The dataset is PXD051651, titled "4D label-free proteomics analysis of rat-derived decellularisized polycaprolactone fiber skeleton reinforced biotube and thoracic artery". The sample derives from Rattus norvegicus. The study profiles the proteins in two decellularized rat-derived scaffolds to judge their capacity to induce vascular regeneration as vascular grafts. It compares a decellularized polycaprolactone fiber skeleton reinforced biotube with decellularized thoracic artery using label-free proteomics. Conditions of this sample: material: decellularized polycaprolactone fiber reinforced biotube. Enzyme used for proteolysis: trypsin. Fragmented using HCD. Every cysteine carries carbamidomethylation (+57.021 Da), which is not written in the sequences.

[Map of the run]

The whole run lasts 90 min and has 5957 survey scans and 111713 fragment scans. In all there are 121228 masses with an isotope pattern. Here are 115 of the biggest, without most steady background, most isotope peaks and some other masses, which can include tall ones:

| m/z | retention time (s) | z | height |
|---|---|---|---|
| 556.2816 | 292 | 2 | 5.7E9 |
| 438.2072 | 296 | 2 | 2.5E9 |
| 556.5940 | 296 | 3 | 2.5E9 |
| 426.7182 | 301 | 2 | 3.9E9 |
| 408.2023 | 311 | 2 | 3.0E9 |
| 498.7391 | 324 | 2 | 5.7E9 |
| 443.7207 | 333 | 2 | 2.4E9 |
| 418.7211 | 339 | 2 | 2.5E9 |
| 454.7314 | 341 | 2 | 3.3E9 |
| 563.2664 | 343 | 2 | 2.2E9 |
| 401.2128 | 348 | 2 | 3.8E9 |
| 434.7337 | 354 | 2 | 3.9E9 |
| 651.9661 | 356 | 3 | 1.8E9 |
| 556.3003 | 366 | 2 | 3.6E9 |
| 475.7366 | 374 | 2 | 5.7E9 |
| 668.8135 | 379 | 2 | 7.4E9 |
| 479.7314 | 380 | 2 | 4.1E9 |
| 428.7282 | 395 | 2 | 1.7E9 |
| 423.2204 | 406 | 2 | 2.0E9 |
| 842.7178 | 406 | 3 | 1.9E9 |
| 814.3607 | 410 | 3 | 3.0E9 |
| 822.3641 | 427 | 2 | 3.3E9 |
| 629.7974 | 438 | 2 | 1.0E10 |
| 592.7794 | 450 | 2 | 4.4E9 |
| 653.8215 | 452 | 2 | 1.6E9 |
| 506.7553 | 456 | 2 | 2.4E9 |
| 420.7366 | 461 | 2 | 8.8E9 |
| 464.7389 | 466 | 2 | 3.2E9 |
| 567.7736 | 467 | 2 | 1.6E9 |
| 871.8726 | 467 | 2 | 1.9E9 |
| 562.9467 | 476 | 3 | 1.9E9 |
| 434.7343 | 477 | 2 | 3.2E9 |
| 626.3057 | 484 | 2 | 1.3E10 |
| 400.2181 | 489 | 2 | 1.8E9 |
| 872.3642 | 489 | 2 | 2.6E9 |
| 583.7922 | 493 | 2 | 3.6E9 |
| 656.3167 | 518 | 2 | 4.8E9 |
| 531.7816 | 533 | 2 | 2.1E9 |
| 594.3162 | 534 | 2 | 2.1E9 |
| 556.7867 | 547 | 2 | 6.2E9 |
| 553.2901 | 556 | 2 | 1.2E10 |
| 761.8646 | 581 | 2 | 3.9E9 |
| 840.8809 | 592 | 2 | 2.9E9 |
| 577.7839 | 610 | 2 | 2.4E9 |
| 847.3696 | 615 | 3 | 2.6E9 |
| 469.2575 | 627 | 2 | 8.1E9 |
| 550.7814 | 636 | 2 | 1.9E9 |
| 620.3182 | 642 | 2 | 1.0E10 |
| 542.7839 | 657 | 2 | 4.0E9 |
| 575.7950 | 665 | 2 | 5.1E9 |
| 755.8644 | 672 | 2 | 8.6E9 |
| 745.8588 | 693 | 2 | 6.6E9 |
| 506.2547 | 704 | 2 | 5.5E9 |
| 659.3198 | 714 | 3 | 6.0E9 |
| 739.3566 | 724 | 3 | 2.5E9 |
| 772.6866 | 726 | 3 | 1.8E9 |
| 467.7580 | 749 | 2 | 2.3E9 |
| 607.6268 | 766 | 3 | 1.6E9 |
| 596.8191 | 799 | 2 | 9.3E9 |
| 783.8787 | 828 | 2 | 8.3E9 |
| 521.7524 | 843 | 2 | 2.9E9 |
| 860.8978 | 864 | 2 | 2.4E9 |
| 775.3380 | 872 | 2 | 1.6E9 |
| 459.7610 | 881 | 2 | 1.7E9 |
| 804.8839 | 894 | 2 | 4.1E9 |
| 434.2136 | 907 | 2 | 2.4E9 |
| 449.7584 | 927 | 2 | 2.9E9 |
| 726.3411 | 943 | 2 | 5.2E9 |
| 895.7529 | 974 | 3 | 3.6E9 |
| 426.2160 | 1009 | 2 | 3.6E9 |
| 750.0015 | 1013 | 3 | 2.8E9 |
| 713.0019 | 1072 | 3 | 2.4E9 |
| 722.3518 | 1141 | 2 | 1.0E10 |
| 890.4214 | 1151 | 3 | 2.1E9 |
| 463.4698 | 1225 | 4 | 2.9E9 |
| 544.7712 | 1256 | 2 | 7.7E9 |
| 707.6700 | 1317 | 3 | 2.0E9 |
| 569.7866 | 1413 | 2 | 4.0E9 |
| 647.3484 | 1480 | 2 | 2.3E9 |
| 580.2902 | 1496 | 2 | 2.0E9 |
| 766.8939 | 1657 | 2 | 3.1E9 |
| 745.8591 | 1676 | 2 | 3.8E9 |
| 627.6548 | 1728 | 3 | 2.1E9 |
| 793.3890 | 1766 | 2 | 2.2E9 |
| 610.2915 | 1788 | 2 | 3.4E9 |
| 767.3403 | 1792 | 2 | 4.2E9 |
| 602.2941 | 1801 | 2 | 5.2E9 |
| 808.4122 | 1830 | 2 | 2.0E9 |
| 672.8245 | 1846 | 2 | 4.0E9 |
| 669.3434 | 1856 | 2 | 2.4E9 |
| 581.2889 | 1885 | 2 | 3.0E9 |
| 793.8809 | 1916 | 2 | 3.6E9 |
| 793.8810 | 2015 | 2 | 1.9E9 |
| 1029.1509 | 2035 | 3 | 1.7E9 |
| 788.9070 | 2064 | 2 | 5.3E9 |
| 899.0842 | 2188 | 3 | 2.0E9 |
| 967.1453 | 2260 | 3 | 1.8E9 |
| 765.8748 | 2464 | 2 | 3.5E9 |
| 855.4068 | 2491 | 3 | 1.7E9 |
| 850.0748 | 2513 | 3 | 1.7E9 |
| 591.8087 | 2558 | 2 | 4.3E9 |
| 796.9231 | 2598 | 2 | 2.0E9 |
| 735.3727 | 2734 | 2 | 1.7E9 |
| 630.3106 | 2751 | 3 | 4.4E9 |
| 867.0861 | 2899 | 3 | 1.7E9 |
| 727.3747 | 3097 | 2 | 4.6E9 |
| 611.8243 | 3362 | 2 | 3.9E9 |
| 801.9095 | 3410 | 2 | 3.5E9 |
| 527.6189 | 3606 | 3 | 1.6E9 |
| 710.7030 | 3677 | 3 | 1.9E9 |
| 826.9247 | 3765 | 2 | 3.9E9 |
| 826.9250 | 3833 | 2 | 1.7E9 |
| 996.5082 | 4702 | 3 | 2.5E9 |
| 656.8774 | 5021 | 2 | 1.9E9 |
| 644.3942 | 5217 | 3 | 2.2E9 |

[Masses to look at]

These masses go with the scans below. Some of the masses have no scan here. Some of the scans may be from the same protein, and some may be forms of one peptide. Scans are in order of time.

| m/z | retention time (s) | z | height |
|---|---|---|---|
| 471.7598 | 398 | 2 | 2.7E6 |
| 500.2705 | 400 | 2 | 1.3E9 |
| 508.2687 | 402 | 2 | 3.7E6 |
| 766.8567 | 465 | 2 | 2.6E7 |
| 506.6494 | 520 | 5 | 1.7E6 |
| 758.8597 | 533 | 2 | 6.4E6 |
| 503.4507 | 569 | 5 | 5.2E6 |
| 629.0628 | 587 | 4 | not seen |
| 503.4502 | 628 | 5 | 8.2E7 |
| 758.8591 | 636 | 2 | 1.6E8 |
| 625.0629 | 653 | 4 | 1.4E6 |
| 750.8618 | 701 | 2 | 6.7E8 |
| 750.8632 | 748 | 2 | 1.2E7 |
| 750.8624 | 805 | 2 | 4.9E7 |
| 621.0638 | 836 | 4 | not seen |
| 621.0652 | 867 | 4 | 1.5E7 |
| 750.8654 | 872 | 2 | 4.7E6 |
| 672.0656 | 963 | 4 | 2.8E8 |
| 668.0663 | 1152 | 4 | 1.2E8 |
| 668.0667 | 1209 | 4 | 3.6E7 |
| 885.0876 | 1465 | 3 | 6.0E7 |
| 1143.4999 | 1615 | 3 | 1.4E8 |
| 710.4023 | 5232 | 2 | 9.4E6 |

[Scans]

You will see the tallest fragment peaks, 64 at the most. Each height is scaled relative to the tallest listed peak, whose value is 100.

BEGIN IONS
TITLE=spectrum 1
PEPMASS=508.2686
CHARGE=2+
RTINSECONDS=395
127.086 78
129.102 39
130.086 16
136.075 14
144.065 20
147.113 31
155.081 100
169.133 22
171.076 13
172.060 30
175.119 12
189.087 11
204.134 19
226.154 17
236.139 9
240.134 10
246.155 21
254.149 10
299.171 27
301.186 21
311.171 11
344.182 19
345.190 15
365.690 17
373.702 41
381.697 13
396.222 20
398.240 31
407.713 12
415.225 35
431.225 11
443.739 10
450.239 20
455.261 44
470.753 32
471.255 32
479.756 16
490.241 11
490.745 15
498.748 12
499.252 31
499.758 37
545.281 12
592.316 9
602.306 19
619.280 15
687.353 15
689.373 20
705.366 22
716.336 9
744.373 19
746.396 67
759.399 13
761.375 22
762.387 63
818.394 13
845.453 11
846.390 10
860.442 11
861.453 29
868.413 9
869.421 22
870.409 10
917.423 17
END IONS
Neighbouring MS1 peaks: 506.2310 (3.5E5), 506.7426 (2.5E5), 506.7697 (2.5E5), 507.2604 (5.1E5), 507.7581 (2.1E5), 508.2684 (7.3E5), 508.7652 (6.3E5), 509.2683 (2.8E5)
Matched peaks: {"y1 +K": 147.113, "y2 +G": 204.134, "y3 +P": 301.186, "y4 +P": 398.240, "y5 +G": 455.261, "y6 +H": 592.316, "y7 +P(ox)": 705.366, "y8 +G": 762.387, "y8^2": 381.697, "y9 +V": 861.453, "y9^2": 431.225, "y10^2 +P": 479.756, "b2 +GP": 155.081, "b3 +V": 254.149, "b4 +G": 311.171, "b10": 869.421, "y1-H2O": 129.102, "y1-NH3": 130.086, "b3-H2O": 236.139, "a2": 127.086, "a3": 226.154, "prec-NH3^2": 499.758, "int GP(ox)": 171.076}
Shortlist:
#1 GPVGP(ox)HGPPGK	less likely, 30%
#2 GPVGPHGPP(ox)GK	less likely, 30%
#3 GPVGPHGP(ox)PGK	less likely, 15%
These differ only in where the modification sits.

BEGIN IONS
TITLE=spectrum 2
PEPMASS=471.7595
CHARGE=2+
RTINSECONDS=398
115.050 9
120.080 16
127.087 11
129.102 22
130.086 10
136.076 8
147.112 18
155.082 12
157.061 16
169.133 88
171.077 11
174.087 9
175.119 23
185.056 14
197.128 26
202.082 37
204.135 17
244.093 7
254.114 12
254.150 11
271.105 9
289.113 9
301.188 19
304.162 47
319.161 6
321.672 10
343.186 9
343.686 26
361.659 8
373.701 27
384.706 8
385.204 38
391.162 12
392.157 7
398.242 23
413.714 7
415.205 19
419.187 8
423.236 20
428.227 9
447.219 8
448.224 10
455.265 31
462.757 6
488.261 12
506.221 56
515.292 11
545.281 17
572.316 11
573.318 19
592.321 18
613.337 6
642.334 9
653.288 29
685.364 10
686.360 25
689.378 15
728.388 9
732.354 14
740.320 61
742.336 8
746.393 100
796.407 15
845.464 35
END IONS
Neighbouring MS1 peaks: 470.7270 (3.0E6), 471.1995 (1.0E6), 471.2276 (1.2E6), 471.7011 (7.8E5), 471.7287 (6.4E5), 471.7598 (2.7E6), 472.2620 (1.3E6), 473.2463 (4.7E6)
Matched peaks: {"y1 +K": 147.112, "y2 +G": 204.135, "y3 +P": 301.188, "y4 +P": 398.242, "y5 +G": 455.265, "y6 +H": 592.321, "y7 +P": 689.378, "y8 +G": 746.393, "y8^2": 373.701, "y9 +V": 845.464, "y9^2": 423.236, "b2 +PV": 197.128, "b3 +G": 254.150, "b5 +PH": 488.261, "b6 +G": 545.281, "b7 +P": 642.334, "b7^2": 321.672, "b9 +PG": 796.407, "y1-H2O": 129.102, "y1-NH3": 130.086, "a2": 169.133, "prec-H2O^2": 462.757, "int GP-CO": 127.087, "int GP": 155.082}
Shortlist:
#1 PVGPHGPPGK	almost certain, 99%

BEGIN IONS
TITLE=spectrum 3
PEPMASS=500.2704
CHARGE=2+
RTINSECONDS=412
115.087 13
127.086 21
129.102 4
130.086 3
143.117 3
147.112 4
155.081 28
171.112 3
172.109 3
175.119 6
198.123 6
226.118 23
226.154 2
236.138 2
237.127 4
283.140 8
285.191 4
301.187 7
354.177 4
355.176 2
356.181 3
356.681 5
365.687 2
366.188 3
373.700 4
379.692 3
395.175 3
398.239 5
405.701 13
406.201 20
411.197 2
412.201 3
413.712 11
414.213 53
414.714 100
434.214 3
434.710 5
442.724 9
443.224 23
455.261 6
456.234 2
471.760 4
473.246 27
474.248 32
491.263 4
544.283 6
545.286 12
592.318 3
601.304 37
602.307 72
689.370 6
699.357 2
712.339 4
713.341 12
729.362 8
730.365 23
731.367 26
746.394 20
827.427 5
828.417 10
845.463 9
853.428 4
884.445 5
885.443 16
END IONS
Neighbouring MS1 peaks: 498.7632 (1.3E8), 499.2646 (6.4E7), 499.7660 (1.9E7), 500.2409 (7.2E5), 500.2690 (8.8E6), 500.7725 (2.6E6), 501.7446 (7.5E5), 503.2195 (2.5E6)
Relative to scan 2, the neutral mass is about 57.02 Da heavier. The two peak together, so the shorter may have broken off the longer in the ion source. Recurring here: scan 2's y3, y4, y5, y6, y7, y8, y8^2 and y9. Shifted by that mass: scan 2's b5 to 545.286 (b6 here), b6 to 602.307 (b7 here), b7 to 699.357 (b8 here), b9 to 853.428 (b10 here).
Matched peaks: {"y1 +K": 147.112, "y3 +PG": 301.187, "y4 +P": 398.239, "y5 +G": 455.261, "y6 +H": 592.318, "y7 +P": 689.370, "y8 +G": 746.394, "y8^2": 373.700, "y9 +V": 845.463, "y10^2 +P": 471.760, "b2 +GP": 155.081, "b6": 545.286, "b7 +G": 602.307, "b8 +P": 699.357, "b10 +PG": 853.428, "y1-H2O": 129.102, "y1-NH3": 130.086, "y8-NH3": 729.362, "b3-H2O": 236.138, "a2": 127.086, "a3": 226.154, "prec-H2O^2": 491.263}
Shortlist:
#1 GPVGPHGPPGK	almost certain, 99%

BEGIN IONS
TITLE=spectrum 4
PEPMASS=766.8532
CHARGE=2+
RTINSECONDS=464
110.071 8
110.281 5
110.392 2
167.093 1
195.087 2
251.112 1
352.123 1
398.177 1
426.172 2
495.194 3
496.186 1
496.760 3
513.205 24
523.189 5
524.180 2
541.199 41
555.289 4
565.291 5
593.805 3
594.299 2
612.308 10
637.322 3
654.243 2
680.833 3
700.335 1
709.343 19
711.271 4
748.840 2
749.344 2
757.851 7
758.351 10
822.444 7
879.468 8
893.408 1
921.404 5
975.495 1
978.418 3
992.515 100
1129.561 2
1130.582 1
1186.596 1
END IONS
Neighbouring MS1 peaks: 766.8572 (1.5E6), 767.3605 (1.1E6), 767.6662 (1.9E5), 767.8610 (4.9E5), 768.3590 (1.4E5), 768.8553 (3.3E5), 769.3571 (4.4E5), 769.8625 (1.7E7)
Matched peaks: {"y5": 555.289, "y6 +G": 612.308, "y8 +PI": 822.444, "y9 +G": 879.468, "y10 +P(ox)": 992.515, "y10^2": 496.760, "y11^2 +H": 565.291, "y12 +G": 1186.596, "y12^2": 593.805, "y13^2 +S": 637.322, "y14^2 +S": 680.833, "y15^2 +G": 709.343, "b6": 541.199, "b7 +P(ox)": 654.243, "b8 +G": 711.271, "b10 +PI": 921.404, "b11 +G": 978.418, "y10-NH3": 975.495, "y15-H2O^2": 700.335, "b6-H2O": 523.189, "a6": 513.205, "a10": 893.408, "prec-H2O^2": 757.851, "prec-NH3^2": 758.351, "int GH-CO": 167.093, "int GH": 195.087, "int HP(ox)": 251.112, "imm. H": 110.071}
Shortlist:
#1 DGSSGHP(ox)GPIGPP(ox)GP(ox)R	less likely, 20%
#2 DGSSGHP(ox)GPIGP(ox)P(ox)GPR	less likely, 20%
These differ only in where the modification sits.

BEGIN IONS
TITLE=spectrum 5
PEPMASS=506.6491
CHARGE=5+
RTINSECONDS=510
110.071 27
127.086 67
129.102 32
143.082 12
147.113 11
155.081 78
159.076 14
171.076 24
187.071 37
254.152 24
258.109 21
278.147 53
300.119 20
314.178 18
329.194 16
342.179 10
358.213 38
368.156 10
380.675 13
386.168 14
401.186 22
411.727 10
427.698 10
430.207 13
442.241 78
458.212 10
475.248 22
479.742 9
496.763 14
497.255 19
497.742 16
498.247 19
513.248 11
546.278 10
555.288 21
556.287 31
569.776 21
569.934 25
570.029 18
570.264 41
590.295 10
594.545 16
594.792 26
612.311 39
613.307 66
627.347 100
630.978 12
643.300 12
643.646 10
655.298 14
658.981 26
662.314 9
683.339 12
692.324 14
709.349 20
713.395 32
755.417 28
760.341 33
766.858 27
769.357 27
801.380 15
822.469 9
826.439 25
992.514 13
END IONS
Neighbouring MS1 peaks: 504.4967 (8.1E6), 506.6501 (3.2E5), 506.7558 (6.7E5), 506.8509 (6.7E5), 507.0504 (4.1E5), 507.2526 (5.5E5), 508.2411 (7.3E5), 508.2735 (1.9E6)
Matched peaks: {"y3 +GPR": 329.194, "y4 +P(ox)": 442.241, "y5 +P(ox)": 555.288, "y5^2": 278.147, "y6 +G": 612.311, "y8^2 +PI": 411.727, "y10 +P(ox)G": 992.514, "y10^2": 496.763, "y15^2": 709.349, "y16^2 +D": 766.858, "y21^3": 662.314, "b2 +GP": 155.081, "b3 +V": 254.152, "b17^2": 769.357, "b17^3": 513.248, "b19^3 +P(ox)G": 569.934, "b22^3 +PIG": 658.981, "b16-NH3^2": 692.324, "a2": 127.086, "int P(ox)G-CO": 143.082, "int P(ox)G": 171.076, "imm. H": 110.071, "b19^3 13C": 570.264}
Shortlist:
#1 GPVGPHGPP(ox)GKDGSSGHP(ox)GPIGP(ox)P(ox)GPR	less likely, 35%

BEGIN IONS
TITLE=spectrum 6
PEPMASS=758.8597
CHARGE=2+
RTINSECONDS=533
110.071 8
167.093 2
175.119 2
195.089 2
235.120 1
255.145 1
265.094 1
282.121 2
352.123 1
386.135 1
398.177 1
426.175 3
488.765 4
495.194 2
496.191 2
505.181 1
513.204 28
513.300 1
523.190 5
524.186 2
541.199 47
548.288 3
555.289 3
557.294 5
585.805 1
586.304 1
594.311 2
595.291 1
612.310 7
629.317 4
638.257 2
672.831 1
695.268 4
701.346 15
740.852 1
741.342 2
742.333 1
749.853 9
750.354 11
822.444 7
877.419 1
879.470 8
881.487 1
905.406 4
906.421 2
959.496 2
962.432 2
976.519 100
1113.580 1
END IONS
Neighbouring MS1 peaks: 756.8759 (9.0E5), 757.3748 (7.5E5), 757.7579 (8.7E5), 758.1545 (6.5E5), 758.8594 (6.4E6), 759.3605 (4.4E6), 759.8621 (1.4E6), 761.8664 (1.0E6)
Matched peaks: {"y1 +R": 175.119, "y5": 555.289, "y6 +G": 612.310, "y8 +PI": 822.444, "y9 +G": 879.470, "y10 +P": 976.519, "y10^2": 488.765, "y11 +H": 1113.580, "y11^2": 557.294, "y12^2 +G": 585.805, "y13^2 +S": 629.317, "y14^2 +S": 672.831, "y15^2 +G": 701.346, "b6": 541.199, "b7 +P": 638.257, "b8 +G": 695.268, "b10 +PI": 905.406, "b11 +G": 962.432, "y2-NH3": 255.145, "y10-NH3": 959.496, "b5-H2O": 386.135, "b6-H2O": 523.190, "a6": 513.204, "a10": 877.419, "prec-H2O^2": 749.853, "prec-NH3^2": 750.354, "int GH-CO": 167.093, "int GH": 195.089, "int HP": 235.120, "int SGH": 282.121, "imm. H": 110.071, "y12^2 13C": 586.304}
Shortlist:
#1 DGSSGHPGPIGP(ox)P(ox)GPR	about even, 60%
#2 DGSSGHPGPIGPP(ox)GP(ox)R	less likely, 15%
These differ only in where the modification sits.

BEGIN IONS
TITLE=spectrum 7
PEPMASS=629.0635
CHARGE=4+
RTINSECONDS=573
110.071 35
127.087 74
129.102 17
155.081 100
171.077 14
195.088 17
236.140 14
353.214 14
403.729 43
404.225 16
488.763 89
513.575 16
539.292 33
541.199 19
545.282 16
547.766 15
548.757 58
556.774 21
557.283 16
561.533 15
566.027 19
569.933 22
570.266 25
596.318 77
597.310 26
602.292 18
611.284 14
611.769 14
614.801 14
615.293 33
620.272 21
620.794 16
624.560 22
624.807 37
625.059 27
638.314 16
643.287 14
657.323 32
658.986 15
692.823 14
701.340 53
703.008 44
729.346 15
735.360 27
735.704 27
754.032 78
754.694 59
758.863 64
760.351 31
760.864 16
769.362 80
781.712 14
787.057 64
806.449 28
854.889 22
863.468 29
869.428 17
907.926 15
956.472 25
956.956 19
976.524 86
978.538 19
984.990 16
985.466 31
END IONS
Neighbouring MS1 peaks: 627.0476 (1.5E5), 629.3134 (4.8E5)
Matched peaks: {"y5": 539.292, "y6 +G": 596.318, "y8 +PI": 806.449, "y8^2": 403.729, "y9 +G": 863.468, "y10 +P(ox)": 976.524, "y10^2": 488.763, "y11^2 +H": 557.283, "y15^2": 701.340, "y16^2 +D": 758.863, "y19^2 +P(ox)GK": 907.926, "y20^2 +P": 956.472, "y21^2 +G": 984.990, "y24^3 +GPH": 754.032, "y25^3 +V": 787.057, "b2 +GP": 155.081, "b6": 545.282, "b10": 869.428, "b12^2 +KD": 556.774, "b17^2": 769.362, "b19^3 +P(ox)G": 569.933, "b20^3 +P": 602.292, "b22^3 +IG": 658.986, "y15-NH3^2": 692.823, "b3-H2O": 236.140, "b12-H2O^2": 547.766, "b17-H2O^2": 760.351, "a2": 127.087, "prec-H2O^4": 624.560, "prec-NH3^4": 624.807, "int P(ox)G": 171.077, "int HG": 195.088, "imm. H": 110.071, "b19^3 13C": 570.266, "prec-NH3^4 13C": 625.059}
Shortlist:
#1 GPVGPHGPP(ox)GKDGSSGHP(ox)GPIGPP(ox)GPR	more likely than not, 65%

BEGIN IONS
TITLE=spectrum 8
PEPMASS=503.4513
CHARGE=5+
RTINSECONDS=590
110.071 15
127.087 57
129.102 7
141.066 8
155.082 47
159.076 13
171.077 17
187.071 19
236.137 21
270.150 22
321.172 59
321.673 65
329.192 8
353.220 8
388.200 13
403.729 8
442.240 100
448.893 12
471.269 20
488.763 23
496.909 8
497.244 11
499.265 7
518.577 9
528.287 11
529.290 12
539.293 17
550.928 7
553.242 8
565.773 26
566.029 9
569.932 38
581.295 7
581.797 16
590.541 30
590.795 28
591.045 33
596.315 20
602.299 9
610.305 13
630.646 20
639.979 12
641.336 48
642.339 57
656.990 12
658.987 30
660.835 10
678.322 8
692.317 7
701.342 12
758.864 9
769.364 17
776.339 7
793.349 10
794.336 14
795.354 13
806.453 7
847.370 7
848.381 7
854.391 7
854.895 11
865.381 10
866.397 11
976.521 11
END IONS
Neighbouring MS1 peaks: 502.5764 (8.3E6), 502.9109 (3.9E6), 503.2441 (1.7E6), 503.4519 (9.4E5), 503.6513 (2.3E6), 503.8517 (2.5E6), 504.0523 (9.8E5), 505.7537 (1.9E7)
Matched peaks: {"y3 +GPR": 329.192, "y4 +P(ox)": 442.240, "y5 +P": 539.293, "y5^2": 270.150, "y6 +G": 596.315, "y8 +PI": 806.453, "y8^2": 403.729, "y10 +P(ox)G": 976.521, "y10^2": 488.763, "y14^3": 448.893, "y15^2 +G": 701.342, "y16^2 +D": 758.864, "y21^3": 656.990, "b2 +GP": 155.082, "b7": 602.299, "b11^2": 499.265, "b17^2": 769.364, "b18^3 +P(ox)": 550.928, "b19^2 +G": 854.391, "b19^3": 569.932, "b21^3 +PI": 639.979, "b22^3 +G": 658.987, "b3-H2O": 236.137, "b16-NH3^2": 692.317, "a2": 127.087, "int P(ox)G": 171.077, "imm. H": 110.071, "b19^2 13C": 854.895}
Shortlist:
#1 GPVGPHGPP(ox)GKDGSSGHP(ox)GPIGPP(ox)GPR	more likely than not, 70%

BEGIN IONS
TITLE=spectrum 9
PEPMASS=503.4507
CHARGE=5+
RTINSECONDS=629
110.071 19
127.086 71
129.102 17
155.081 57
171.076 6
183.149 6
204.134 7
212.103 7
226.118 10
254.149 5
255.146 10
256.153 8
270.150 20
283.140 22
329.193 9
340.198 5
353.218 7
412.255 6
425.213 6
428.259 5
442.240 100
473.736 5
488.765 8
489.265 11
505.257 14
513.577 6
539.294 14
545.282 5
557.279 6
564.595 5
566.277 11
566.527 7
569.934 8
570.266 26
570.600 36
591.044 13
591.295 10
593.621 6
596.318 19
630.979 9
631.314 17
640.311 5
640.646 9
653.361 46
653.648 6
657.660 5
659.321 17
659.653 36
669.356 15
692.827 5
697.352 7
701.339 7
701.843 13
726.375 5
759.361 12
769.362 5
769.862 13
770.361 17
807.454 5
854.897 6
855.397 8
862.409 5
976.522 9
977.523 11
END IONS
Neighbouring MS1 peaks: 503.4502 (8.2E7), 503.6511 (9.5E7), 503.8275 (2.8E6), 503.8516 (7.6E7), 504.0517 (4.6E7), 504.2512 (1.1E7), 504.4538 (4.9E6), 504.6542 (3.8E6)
Matched peaks: {"y3 +GPR": 329.193, "y4 +P(ox)": 442.240, "y5 +P": 539.294, "y5^2": 270.150, "y6 +G": 596.318, "y10": 976.522, "y10^2": 488.765, "b2 +GP": 155.081, "b3 +V": 254.149, "b6 +GPH": 545.282, "b17^2": 769.362, "b19^3 +P(ox)G": 569.934, "y2-NH3": 255.146, "y4-NH3": 425.213, "y15-NH3^2": 692.827, "a2": 127.086, "int P(ox)G": 171.076, "imm. H": 110.071}
Shortlist:
#1 GPVGPHGPP(ox)GKDGSSGHP(ox)GPIGPP(ox)GPR	less likely, 30%

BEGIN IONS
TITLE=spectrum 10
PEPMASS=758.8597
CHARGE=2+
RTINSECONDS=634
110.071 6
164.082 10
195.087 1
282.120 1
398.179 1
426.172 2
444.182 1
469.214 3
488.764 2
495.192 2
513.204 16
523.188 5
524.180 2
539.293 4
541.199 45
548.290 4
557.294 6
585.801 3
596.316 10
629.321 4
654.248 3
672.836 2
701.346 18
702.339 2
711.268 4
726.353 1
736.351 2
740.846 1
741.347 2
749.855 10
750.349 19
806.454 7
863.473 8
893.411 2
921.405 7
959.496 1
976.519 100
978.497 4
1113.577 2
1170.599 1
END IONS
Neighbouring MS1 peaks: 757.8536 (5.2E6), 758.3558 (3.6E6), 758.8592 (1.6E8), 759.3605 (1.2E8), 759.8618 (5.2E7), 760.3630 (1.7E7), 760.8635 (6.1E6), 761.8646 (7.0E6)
Matched peaks: {"y5": 539.293, "y6 +G": 596.316, "y8 +PI": 806.454, "y9 +G": 863.473, "y10 +P(ox)": 976.519, "y10^2": 488.764, "y11 +H": 1113.577, "y11^2": 557.294, "y12 +G": 1170.599, "y12^2": 585.801, "y13^2 +S": 629.321, "y14^2 +S": 672.836, "y15^2 +G": 701.346, "b6": 541.199, "b7 +P(ox)": 654.248, "b8 +G": 711.268, "b10 +PI": 921.405, "y10-NH3": 959.496, "b6-H2O": 523.188, "a6": 513.204, "a10": 893.411, "prec-H2O^2": 749.855, "prec-NH3^2": 750.349, "int GH": 195.087, "int SGH": 282.120, "imm. H": 110.071}
Shortlist:
#1 DGSSGHP(ox)GPIGPP(ox)GPR	more likely than not, 65%

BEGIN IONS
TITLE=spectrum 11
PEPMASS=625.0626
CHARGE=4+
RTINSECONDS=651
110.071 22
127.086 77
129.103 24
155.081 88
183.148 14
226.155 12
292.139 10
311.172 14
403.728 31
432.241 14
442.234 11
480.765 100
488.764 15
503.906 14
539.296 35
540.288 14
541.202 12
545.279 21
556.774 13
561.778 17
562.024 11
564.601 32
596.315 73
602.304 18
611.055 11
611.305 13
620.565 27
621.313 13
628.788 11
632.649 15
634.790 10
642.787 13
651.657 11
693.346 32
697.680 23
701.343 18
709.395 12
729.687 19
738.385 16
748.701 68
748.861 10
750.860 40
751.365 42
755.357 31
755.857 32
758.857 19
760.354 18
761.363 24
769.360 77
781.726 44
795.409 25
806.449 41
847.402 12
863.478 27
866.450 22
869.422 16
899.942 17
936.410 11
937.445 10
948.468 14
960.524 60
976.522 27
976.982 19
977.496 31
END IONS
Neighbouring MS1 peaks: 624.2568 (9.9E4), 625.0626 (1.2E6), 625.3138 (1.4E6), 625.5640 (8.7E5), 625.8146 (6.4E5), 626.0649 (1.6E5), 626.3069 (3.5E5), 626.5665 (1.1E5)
Against scan 3, the neutral mass is about 1497.70 Da heavier. Recurring here: that scan's b2, b6 and b7.
Matched peaks: {"y4": 442.234, "y5 +P": 539.296, "y6 +G": 596.315, "y7 +I": 709.395, "y8 +P": 806.449, "y8^2": 403.728, "y9 +G": 863.478, "y9^2": 432.241, "y10 +P": 960.524, "y10^2": 480.765, "y15^2": 693.346, "y16^2 +D": 750.860, "y19^2 +P(ox)GK": 899.942, "y20^2 +P": 948.468, "y20^3": 632.649, "y21^2 +G": 976.982, "y21^3": 651.657, "y23^3 +PH": 729.687, "y24^3 +G": 748.701, "y24^4": 561.778, "y25^3 +V": 781.726, "b2 +GP": 155.081, "b4 +VG": 311.172, "b6 +PH": 545.279, "b7 +G": 602.304, "b10 +PP(ox)G": 869.422, "b12^2 +KD": 556.774, "b17^2": 769.360, "b19^3 +PG": 564.601, "b17-H2O^2": 760.354, "a2": 127.086, "a3": 226.155, "prec-H2O^4": 620.565, "int GPH": 292.139, "imm. H": 110.071, "y24^4 13C": 562.024, "y16^2 13C": 751.365}
Shortlist:
#1 GPVGPHGPP(ox)GKDGSSGHPGPIGPP(ox)GPR	more likely than not, 65%

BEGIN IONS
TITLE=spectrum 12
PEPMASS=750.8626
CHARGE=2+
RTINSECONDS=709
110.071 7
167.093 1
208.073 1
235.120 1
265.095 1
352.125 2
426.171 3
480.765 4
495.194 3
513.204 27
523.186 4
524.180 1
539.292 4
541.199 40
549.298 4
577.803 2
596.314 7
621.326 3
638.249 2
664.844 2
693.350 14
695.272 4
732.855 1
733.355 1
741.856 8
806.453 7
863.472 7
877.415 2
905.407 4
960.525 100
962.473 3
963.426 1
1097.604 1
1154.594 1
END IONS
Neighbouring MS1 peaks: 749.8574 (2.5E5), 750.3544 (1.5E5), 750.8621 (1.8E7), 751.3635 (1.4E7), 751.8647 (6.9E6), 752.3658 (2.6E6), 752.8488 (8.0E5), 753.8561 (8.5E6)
Matched peaks: {"y5": 539.292, "y6 +G": 596.314, "y8 +PI": 806.453, "y9 +G": 863.472, "y10 +P": 960.525, "y10^2": 480.765, "y11^2 +H": 549.298, "y12 +G": 1154.594, "y12^2": 577.803, "y13^2 +S": 621.326, "y14^2 +S": 664.844, "y15^2 +G": 693.350, "b6": 541.199, "b7 +P": 638.249, "b8 +G": 695.272, "b10 +PI": 905.407, "b6-H2O": 523.186, "a6": 513.204, "a10": 877.415, "prec-H2O^2": 741.856, "int HP": 235.120, "imm. H": 110.071}
Shortlist:
#1 DGSSGHPGPIGPP(ox)GPR	more likely than not, 65%

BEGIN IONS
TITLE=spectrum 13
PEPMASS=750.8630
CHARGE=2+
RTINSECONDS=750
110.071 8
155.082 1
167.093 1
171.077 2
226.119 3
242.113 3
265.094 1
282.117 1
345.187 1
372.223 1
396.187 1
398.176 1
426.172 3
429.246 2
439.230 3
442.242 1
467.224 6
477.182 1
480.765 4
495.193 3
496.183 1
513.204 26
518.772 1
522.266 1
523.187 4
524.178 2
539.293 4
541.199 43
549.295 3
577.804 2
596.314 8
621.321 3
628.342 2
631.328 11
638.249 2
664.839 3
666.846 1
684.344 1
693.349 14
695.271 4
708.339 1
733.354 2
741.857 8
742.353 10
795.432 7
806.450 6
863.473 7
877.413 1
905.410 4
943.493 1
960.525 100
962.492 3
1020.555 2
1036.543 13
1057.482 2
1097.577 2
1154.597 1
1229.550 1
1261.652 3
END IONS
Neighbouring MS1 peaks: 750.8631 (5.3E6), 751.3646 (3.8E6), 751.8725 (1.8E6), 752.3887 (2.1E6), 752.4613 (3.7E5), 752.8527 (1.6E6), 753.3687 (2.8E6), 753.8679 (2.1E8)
Matched peaks: {"y4": 442.242, "y5 +P": 539.293, "y6 +G": 596.314, "y8 +PI": 806.450, "y9 +G": 863.473, "y10 +P": 960.525, "y10^2": 480.765, "y11 +H": 1097.577, "y11^2": 549.295, "y12 +G": 1154.597, "y12^2": 577.804, "y13^2 +S": 621.321, "y14^2 +S": 664.839, "y15^2 +G": 693.349, "b6": 541.199, "b7 +P": 638.249, "b8 +G": 695.271, "b10 +PI": 905.410, "b14": 1229.550, "y5-NH3": 522.266, "y10-NH3": 943.493, "y15-H2O^2": 684.344, "b6-H2O": 523.187, "a6": 513.204, "a10": 877.413, "prec-H2O^2": 741.857, "prec-NH3^2": 742.353, "int PG": 155.082, "int P(ox)G": 171.077, "int SGH": 282.117, "imm. H": 110.071}
Shortlist:
#1 DGSSGHPGPIGPP(ox)GPR	more likely than not, 65%
#2 DGSSGHPGPIGPPGP(ox)R	less likely, 10%
These differ only in where the modification sits.

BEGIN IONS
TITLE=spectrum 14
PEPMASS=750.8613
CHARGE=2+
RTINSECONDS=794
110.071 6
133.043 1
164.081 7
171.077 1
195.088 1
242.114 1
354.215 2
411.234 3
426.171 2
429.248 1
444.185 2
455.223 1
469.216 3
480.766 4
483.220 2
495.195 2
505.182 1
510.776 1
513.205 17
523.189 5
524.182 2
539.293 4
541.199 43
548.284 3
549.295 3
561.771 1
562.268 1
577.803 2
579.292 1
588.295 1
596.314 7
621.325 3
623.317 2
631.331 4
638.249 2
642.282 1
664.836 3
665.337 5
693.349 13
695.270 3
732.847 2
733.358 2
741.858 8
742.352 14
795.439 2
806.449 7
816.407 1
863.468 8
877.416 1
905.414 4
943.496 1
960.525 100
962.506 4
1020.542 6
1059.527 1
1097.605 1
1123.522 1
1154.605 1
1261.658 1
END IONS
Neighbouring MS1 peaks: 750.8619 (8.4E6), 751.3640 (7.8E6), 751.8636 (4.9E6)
Matched peaks: {"y5": 539.293, "y6 +G": 596.314, "y8 +PI": 806.449, "y9 +G": 863.468, "y10 +P": 960.525, "y10^2": 480.766, "y11^2 +H": 549.295, "y12 +G": 1154.605, "y12^2": 577.803, "y13^2 +S": 621.325, "y14^2 +S": 664.836, "y15^2 +G": 693.349, "b6": 541.199, "b7 +P": 638.249, "b8 +G": 695.270, "b10 +PI": 905.414, "y6-NH3": 579.292, "y10-NH3": 943.496, "b6-H2O": 523.189, "a6": 513.205, "a10": 877.416, "prec-H2O^2": 741.858, "prec-NH3^2": 742.352, "int P(ox)G": 171.077, "int GH": 195.088, "imm. H": 110.071}
Shortlist:
#1 DGSSGHPGPIGPP(ox)GPR	more likely than not, 65%

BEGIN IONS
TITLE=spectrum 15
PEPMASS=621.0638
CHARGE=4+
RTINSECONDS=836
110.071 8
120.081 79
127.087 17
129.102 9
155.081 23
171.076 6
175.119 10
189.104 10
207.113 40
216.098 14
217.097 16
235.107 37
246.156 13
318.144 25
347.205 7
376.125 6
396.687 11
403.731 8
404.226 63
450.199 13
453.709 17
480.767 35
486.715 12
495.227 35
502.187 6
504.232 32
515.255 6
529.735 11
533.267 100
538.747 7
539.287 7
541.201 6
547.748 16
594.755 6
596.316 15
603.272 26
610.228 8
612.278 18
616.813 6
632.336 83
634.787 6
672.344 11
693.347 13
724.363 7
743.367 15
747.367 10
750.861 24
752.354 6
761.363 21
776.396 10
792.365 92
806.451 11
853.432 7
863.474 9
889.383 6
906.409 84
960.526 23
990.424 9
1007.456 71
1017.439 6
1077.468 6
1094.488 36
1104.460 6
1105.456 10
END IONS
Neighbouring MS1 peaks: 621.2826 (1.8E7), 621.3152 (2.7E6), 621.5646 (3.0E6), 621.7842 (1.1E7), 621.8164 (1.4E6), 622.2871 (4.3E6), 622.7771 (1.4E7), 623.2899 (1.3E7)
Matched peaks: {"y1 +R": 175.119, "y6": 596.316, "y8 +PI": 806.451, "y8^2": 403.731, "y9 +G": 863.474, "y10 +P": 960.526, "y10^2": 480.767, "y15^2": 693.347, "y16^2 +D": 750.861, "y23^3": 724.363, "y24^3 +G": 743.367, "y25^3 +V": 776.396, "b2 +GP": 155.081, "b10": 853.432, "b17^2": 761.363, "b17-H2O^2": 752.354, "a2": 127.087, "prec-NH3^4": 616.813, "imm. H": 110.071}
Shortlist:
#1 GPVGPHGPPGKDGSSGHPGPIGPP(ox)GPR	less likely, 35%

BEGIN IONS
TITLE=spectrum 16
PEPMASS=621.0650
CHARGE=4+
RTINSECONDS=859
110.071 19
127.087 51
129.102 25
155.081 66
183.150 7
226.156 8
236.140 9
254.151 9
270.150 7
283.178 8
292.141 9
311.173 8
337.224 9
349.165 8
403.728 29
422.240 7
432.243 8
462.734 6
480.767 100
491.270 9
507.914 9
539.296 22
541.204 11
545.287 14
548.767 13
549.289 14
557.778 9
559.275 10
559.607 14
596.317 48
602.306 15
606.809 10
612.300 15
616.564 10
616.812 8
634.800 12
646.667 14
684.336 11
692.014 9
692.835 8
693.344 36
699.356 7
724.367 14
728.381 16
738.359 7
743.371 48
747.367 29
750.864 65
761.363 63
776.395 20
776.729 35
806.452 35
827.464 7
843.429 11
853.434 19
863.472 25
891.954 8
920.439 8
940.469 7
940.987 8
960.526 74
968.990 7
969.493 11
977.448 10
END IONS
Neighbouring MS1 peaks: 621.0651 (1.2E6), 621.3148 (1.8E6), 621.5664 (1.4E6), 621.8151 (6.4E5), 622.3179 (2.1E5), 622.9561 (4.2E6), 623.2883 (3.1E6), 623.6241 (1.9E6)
Against scan 3, the neutral mass is about 1481.70 Da heavier. Recurring here: scan 3's b2, b6, b7, b8 and b10.
Matched peaks: {"y5": 539.296, "y5^2": 270.150, "y6 +G": 596.317, "y8 +PI": 806.452, "y8^2": 403.728, "y9 +G": 863.472, "y9^2": 432.243, "y10 +P": 960.526, "y10^2": 480.767, "y11^2 +H": 549.289, "y15^2": 693.344, "y16^2 +D": 750.864, "y18^2 +GK": 843.429, "y19^2 +P": 891.954, "y20^2 +P": 940.469, "y21^2 +G": 968.990, "y22^3 +H": 692.014, "y23^3 +P": 724.367, "y24^3 +G": 743.371, "y24^4": 557.778, "y25^3 +V": 776.395, "y26^4 +P": 606.809, "b2 +GP": 155.081, "b3 +V": 254.151, "b4 +G": 311.173, "b6 +PH": 545.287, "b7 +G": 602.306, "b8 +P": 699.356, "b10 +PG": 853.434, "b11^2 +K": 491.270, "b16^2": 692.835, "b17^2 +H": 761.363, "b17^3": 507.914, "b19^3 +PG": 559.275, "y15-H2O^2": 684.336, "b3-H2O": 236.140, "b14-NH3^2": 612.300, "a2": 127.087, "a3": 226.156, "a4": 283.178, "prec-H2O^4": 616.564, "prec-NH3^4": 616.812, "int GPH": 292.141, "int GPHG": 349.165, "int PGPIG": 422.240, "imm. H": 110.071, "b19^3 13C": 559.607, "y25^3 13C": 776.729, "y21^2 13C": 969.493}
Shortlist:
#1 GPVGPHGPPGKDGSSGHPGPIGPP(ox)GPR	more likely than not, 65%

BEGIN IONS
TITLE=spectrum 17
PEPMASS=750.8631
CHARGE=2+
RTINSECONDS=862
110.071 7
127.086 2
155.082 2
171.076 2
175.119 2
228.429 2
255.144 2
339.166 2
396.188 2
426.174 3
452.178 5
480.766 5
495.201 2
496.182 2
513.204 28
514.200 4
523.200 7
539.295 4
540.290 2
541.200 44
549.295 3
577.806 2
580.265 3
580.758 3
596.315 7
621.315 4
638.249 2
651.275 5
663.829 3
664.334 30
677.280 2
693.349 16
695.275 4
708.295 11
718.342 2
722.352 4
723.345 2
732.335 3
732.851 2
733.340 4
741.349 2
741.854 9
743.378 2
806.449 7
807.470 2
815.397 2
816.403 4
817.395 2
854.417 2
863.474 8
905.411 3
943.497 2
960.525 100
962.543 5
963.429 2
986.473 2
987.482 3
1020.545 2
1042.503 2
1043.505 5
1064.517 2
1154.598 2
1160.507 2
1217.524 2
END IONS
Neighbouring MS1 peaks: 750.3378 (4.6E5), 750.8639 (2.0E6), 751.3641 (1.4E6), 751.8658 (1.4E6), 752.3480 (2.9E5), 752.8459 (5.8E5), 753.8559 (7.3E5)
Matched peaks: {"y1 +R": 175.119, "y5": 539.295, "y6 +G": 596.315, "y8 +PI": 806.449, "y9 +G": 863.474, "y10 +P": 960.525, "y10^2": 480.766, "y11^2 +H": 549.295, "y12 +G": 1154.598, "y12^2": 577.806, "y15^2 +GSS": 693.349, "b6": 541.200, "b7 +P": 638.249, "b8 +G": 695.275, "b10 +PI": 905.411, "y2-NH3": 255.144, "y10-NH3": 943.497, "a6": 513.204, "prec-H2O^2": 741.854, "int PG-CO": 127.086, "int PG": 155.082, "int P(ox)G": 171.076, "imm. H": 110.071}
Shortlist:
#1 DGSSGHPGPIGPP(ox)GPR	more likely than not, 70%

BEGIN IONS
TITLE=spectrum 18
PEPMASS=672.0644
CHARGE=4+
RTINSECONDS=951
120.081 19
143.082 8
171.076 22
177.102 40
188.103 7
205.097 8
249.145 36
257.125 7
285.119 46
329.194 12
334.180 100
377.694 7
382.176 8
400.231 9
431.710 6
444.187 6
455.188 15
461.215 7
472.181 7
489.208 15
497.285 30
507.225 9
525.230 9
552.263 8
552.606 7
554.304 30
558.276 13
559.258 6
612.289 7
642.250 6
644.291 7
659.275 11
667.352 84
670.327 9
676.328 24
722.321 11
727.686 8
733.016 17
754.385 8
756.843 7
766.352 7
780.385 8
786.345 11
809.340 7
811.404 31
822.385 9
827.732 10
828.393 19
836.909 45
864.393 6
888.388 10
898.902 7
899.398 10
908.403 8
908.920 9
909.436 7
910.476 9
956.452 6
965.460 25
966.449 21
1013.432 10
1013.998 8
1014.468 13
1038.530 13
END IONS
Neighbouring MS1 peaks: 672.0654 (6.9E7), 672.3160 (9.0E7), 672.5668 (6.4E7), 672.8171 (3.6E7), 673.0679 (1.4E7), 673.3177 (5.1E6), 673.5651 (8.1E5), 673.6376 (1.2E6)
Matched peaks: {"y3 +GPR": 329.194, "y4 +A": 400.231, "y5 +P": 497.285, "y5^2": 249.145, "y6 +G": 554.304, "y7 +P(ox)": 667.352, "y7^2": 334.180, "y8 +S": 754.385, "y8^2": 377.694, "y9 +G": 811.404, "y10 +V": 910.476, "y12 +GA": 1038.530, "y18^2": 780.385, "y19^2 +P(ox)": 836.909, "y19^3": 558.276, "y22^2 +P(ox)GS": 965.460, "y23^3 +P": 676.328, "y25^3 +P(ox)G": 733.016, "b2 +GF": 205.097, "b5 +P(ox)GN": 489.208, "b7 +P(ox)G": 659.275, "b11": 1013.432, "b20^2": 888.388, "y19-NH3^2": 828.393, "y22-H2O^2": 956.452, "b5-NH3": 472.181, "b7-NH3": 642.250, "a2": 177.102, "a5": 461.215, "int AA": 143.082, "int P(ox)G": 171.076, "int QGA": 257.125, "int P(ox)GN": 285.119, "int P(ox)GNP(ox)G": 455.188, "int P(ox)GPP(ox)GS": 525.230, "imm. F": 120.081}
Shortlist:
#1 GFP(ox)GNP(ox)GPP(ox)GSP(ox)GAAGHQGAVGSP(ox)GPAGPR	more likely than not, 70%

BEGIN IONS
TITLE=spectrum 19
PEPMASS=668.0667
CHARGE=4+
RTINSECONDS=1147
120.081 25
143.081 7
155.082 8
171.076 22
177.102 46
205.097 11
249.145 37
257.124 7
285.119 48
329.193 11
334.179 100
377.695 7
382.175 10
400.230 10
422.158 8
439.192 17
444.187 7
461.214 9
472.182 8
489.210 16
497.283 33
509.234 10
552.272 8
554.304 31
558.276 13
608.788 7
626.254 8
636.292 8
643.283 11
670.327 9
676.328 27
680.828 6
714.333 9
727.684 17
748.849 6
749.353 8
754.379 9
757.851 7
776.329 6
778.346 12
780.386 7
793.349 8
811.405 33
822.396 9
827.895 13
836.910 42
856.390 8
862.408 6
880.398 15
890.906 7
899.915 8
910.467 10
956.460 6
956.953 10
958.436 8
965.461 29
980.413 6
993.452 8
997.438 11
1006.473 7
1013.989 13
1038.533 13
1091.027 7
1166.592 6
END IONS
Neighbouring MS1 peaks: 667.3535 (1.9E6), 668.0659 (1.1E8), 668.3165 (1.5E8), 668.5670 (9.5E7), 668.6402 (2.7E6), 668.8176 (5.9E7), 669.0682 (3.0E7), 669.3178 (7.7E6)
Matched peaks: {"y3 +GPR": 329.193, "y4 +A": 400.230, "y5 +P": 497.283, "y5^2": 249.145, "y6 +G": 554.304, "y7^2 +P(ox)": 334.179, "y8 +S": 754.379, "y8^2": 377.695, "y9 +G": 811.405, "y10 +V": 910.467, "y12 +GA": 1038.533, "y13 +Q": 1166.592, "y18^2": 780.386, "y19^2 +P(ox)": 836.910, "y19^3": 558.276, "y22^2 +P(ox)GS": 965.461, "y23^2 +P": 1013.989, "y23^3": 676.328, "y25^2 +PG": 1091.027, "y25^3": 727.684, "y28^3 +P(ox)GN": 822.396, "b2 +GF": 205.097, "b5 +P(ox)GN": 489.210, "b7 +PG": 643.283, "b11": 997.438, "b20^2": 880.398, "b22^2 +VG": 958.436, "y22-H2O^2": 956.460, "y22-NH3^2": 956.953, "b5-NH3": 472.182, "b7-NH3": 626.254, "b11-NH3": 980.413, "a2": 177.102, "a5": 461.214, "int AA": 143.081, "int PG": 155.082, "int P(ox)G": 171.076, "int QGA": 257.124, "int P(ox)GN": 285.119, "int P(ox)GNP": 382.175, "int P(ox)GNPG": 439.192, "int PGPP(ox)GS": 509.234, "imm. F": 120.081}
Shortlist:
#1 GFP(ox)GNPGPP(ox)GSP(ox)GAAGHQGAVGSP(ox)GPAGPR	more likely than not, 70%

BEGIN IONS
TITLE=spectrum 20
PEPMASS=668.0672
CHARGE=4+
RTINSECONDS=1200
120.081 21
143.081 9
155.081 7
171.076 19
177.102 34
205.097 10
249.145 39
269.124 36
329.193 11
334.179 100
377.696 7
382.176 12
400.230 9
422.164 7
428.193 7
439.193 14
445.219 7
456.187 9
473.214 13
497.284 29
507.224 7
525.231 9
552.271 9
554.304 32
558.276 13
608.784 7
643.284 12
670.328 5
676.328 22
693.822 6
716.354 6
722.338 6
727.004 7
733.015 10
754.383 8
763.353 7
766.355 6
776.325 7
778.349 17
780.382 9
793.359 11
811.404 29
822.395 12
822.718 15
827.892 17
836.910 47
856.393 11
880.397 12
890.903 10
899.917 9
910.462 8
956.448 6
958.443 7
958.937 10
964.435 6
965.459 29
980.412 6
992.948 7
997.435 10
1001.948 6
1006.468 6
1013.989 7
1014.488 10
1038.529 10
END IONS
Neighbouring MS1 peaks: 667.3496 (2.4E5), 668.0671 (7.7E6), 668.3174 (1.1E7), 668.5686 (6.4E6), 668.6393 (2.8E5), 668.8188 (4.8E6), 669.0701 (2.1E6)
Matched peaks: {"y3 +GPR": 329.193, "y4 +A": 400.230, "y5 +P": 497.284, "y5^2": 249.145, "y6 +G": 554.304, "y7^2 +P(ox)": 334.179, "y8 +S": 754.383, "y8^2": 377.696, "y9 +G": 811.404, "y10 +V": 910.462, "y12 +GA": 1038.529, "y16^2": 716.354, "y18^2 +GA": 780.382, "y19^2 +P(ox)": 836.910, "y19^3": 558.276, "y22^2 +P(ox)GS": 965.459, "y23^2 +P": 1013.989, "y23^3": 676.328, "y25^3 +P(ox)G": 733.015, "y28^3 +PGN": 822.395, "b2 +GF": 205.097, "b5 +PGN": 473.214, "b7 +P(ox)G": 643.284, "b11": 997.435, "b20^2": 880.397, "b22^2 +VG": 958.443, "b23^2 +S": 1001.948, "y22-H2O^2": 956.448, "b5-NH3": 456.187, "b11-NH3": 980.412, "b23-H2O^2": 992.948, "a2": 177.102, "a5": 445.219, "int AA": 143.081, "int PG": 155.081, "int P(ox)G": 171.076, "int PGN": 269.124, "int PGNP(ox)G": 439.193, "int P(ox)GPP(ox)GS": 525.231, "imm. F": 120.081, "b22^2 13C": 958.937, "y23^2 13C": 1014.488}
Shortlist:
#1 GFPGNP(ox)GPP(ox)GSP(ox)GAAGHQGAVGSP(ox)GPAGPR	more likely than not, 70%

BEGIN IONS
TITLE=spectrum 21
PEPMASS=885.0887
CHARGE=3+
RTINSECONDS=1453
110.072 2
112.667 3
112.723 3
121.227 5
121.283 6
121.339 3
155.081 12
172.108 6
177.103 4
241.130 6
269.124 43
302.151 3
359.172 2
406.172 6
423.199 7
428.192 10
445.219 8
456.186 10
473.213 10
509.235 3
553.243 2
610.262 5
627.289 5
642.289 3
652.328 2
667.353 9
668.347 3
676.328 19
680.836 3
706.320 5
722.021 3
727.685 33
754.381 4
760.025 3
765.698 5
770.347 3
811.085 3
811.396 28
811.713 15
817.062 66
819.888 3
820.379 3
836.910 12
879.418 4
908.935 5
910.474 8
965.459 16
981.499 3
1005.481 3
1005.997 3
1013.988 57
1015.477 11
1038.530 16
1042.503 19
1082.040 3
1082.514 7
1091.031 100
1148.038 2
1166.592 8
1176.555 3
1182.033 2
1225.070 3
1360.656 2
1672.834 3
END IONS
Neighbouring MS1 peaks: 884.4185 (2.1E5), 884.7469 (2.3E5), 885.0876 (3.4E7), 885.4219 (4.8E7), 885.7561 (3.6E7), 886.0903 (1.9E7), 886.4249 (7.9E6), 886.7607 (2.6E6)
Matched peaks: {"y7": 667.353, "y8 +S": 754.381, "y9 +G": 811.396, "y10 +V": 910.474, "y11 +A": 981.499, "y12 +G": 1038.530, "y13 +Q": 1166.592, "y14^2 +H": 652.328, "y15 +G": 1360.656, "y15^2": 680.836, "y19": 1672.834, "y19^2": 836.910, "y21^2 +GS": 908.935, "y22^2 +P(ox)": 965.459, "y23^2 +P": 1013.988, "y24^2 +G": 1042.503, "y25^2 +P": 1091.031, "y26^2 +N": 1148.038, "y27^2 +G": 1176.555, "y28^2 +P": 1225.070, "y28^3": 817.062, "b3 +GFP": 302.151, "b4 +G": 359.172, "b5 +N": 473.213, "b7 +PG": 627.289, "y23-NH3^2": 1005.481, "y25-NH3^2": 1082.514, "b5-NH3": 456.186, "b6-NH3": 553.243, "b7-NH3": 610.262, "b8-H2O": 706.320, "a2": 177.103, "a5": 445.219, "prec-NH3^3": 879.418, "int PG": 155.081, "int PGN": 269.124, "int PGNPG": 423.199, "int PGPP(ox)GS": 509.235, "imm. H": 110.072}
Shortlist:
#1 GFPGNPGPP(ox)GSP(ox)GAAGHQGAVGSP(ox)GPAGPR	more likely than not, 65%

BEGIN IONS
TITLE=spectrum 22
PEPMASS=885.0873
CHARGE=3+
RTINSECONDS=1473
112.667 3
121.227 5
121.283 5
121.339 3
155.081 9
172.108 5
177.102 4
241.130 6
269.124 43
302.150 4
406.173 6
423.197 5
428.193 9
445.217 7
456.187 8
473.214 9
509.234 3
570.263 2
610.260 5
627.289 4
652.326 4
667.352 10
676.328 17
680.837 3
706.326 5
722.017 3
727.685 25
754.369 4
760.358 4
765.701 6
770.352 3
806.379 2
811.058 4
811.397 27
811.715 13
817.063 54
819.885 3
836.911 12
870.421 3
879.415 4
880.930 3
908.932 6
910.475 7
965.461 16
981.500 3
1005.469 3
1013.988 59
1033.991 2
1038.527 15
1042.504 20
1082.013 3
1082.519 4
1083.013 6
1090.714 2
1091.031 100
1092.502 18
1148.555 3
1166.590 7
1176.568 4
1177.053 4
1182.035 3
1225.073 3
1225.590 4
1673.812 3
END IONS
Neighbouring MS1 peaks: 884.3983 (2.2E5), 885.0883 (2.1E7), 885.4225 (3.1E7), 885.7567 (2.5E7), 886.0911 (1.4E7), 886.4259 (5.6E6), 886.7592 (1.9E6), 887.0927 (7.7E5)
Matched peaks: {"y7": 667.352, "y9 +GS": 811.397, "y10 +V": 910.475, "y11 +A": 981.500, "y12 +G": 1038.527, "y13 +Q": 1166.590, "y14^2 +H": 652.326, "y15^2 +G": 680.837, "y19^2": 836.911, "y21^2 +GS": 908.932, "y22^2 +P(ox)": 965.461, "y23^2 +P": 1013.988, "y24^2 +G": 1042.504, "y25^2 +P": 1091.031, "y27^2 +GN": 1176.568, "y28^2 +P": 1225.073, "y28^3": 817.063, "b3 +GFP": 302.150, "b5 +GN": 473.214, "b6 +P": 570.263, "b7 +G": 627.289, "y23-NH3^2": 1005.469, "y24-NH3^2": 1033.991, "y25-H2O^2": 1082.013, "y25-NH3^2": 1082.519, "b5-NH3": 456.187, "b7-NH3": 610.260, "b8-H2O": 706.326, "a2": 177.102, "a5": 445.217, "prec-NH3^3": 879.415, "int PG": 155.081, "int PGN": 269.124, "int PGNPG": 423.197, "int PGPP(ox)GS": 509.234, "y25-NH3^2 13C": 1083.013}
Shortlist:
#1 GFPGNPGPP(ox)GSP(ox)GAAGHQGAVGSP(ox)GPAGPR	more likely than not, 65%

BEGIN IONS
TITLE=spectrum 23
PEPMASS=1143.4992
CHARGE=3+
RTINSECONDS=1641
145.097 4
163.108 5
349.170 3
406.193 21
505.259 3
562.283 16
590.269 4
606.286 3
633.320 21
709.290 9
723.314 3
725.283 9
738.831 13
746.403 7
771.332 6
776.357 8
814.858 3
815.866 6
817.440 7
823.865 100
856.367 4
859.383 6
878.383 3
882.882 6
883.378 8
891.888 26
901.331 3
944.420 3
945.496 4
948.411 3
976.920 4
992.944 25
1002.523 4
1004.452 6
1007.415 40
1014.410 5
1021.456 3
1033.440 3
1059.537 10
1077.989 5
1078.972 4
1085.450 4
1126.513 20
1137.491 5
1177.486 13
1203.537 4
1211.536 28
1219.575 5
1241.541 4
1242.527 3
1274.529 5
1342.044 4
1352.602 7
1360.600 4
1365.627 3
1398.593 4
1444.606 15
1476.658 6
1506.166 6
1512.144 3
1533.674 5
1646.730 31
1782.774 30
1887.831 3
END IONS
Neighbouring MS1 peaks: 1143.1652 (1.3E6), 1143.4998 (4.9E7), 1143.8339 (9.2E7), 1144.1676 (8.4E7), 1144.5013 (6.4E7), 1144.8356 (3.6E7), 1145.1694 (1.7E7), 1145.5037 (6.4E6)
Matched peaks: none made
Shortlist: unassigned

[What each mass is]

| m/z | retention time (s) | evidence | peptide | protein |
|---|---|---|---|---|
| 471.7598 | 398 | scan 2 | PVGPHGPPGK | Col3a1 |
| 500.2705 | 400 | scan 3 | GPVGPHGPPGK | Col3a1 |
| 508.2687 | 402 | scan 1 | GPVGP(ox)HGPPGK (only a guess) | Col3a1, if the peptide is right |
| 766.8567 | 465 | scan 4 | DGSSGHP(ox)GPIGPP(ox)GP(ox)R (only a guess) | Col3a1, if the peptide is right |
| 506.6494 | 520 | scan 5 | GPVGPHGPP(ox)GKDGSSGHP(ox)GPIGP(ox)P(ox)GPR (only a guess) | Col3a1, if the peptide is right |
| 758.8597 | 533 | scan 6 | DGSSGHPGPIGP(ox)P(ox)GPR (uncertain) | Col3a1, if the peptide is right |
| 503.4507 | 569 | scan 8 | GPVGPHGPP(ox)GKDGSSGHP(ox)GPIGPP(ox)GPR (uncertain) | Col3a1, if the peptide is right |
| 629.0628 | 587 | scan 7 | GPVGPHGPP(ox)GKDGSSGHP(ox)GPIGPP(ox)GPR (uncertain) | Col3a1, if the peptide is right |
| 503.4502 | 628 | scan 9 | GPVGPHGPP(ox)GKDGSSGHP(ox)GPIGPP(ox)GPR (only a guess) | Col3a1, if the peptide is right |
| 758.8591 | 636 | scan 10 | DGSSGHP(ox)GPIGPP(ox)GPR (uncertain) | Col3a1, if the peptide is right |
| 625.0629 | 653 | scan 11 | GPVGPHGPP(ox)GKDGSSGHPGPIGPP(ox)GPR (uncertain) | Col3a1, if the peptide is right |
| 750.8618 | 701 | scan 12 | DGSSGHPGPIGPP(ox)GPR (uncertain) | Col3a1, if the peptide is right |
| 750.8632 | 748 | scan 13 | DGSSGHPGPIGPP(ox)GPR (uncertain) | Col3a1, if the peptide is right |
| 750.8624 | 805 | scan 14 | DGSSGHPGPIGPP(ox)GPR (uncertain) | Col3a1, if the peptide is right |
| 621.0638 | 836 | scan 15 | GPVGPHGPPGKDGSSGHPGPIGPP(ox)GPR (only a guess) | Col3a1, if the peptide is right |
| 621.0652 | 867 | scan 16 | GPVGPHGPPGKDGSSGHPGPIGPP(ox)GPR (uncertain) | Col3a1, if the peptide is right |
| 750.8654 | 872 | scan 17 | DGSSGHPGPIGPP(ox)GPR (uncertain) | Col3a1, if the peptide is right |
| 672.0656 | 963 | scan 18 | GFP(ox)GNP(ox)GPP(ox)GSP(ox)GAAGHQGAVGSP(ox)GPAGPR (uncertain) | Col3a1, if the peptide is right |
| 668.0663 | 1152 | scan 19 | GFP(ox)GNPGPP(ox)GSP(ox)GAAGHQGAVGSP(ox)GPAGPR (uncertain) | Col3a1, if the peptide is right |
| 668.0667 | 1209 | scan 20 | GFPGNP(ox)GPP(ox)GSP(ox)GAAGHQGAVGSP(ox)GPAGPR (uncertain) | Col3a1, if the peptide is right |
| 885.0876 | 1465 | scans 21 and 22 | GFPGNPGPP(ox)GSP(ox)GAAGHQGAVGSP(ox)GPAGPR (uncertain) | Col3a1, if the peptide is right |
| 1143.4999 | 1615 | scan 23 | unknown | - |
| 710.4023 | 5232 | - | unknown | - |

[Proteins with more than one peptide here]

- Scans 2 and 3: 2 peptides of Collagen alpha-1(III) chain (Col3a1, P13941). These scans cover residues 1139-1149 of its 1463 residues. Scans 1, 4, 5, 6, 7, 8, 9, 10, 11, 12, 13, 14, 15, 16, 17, 18, 19, 20, 21 and 22 may belong here too.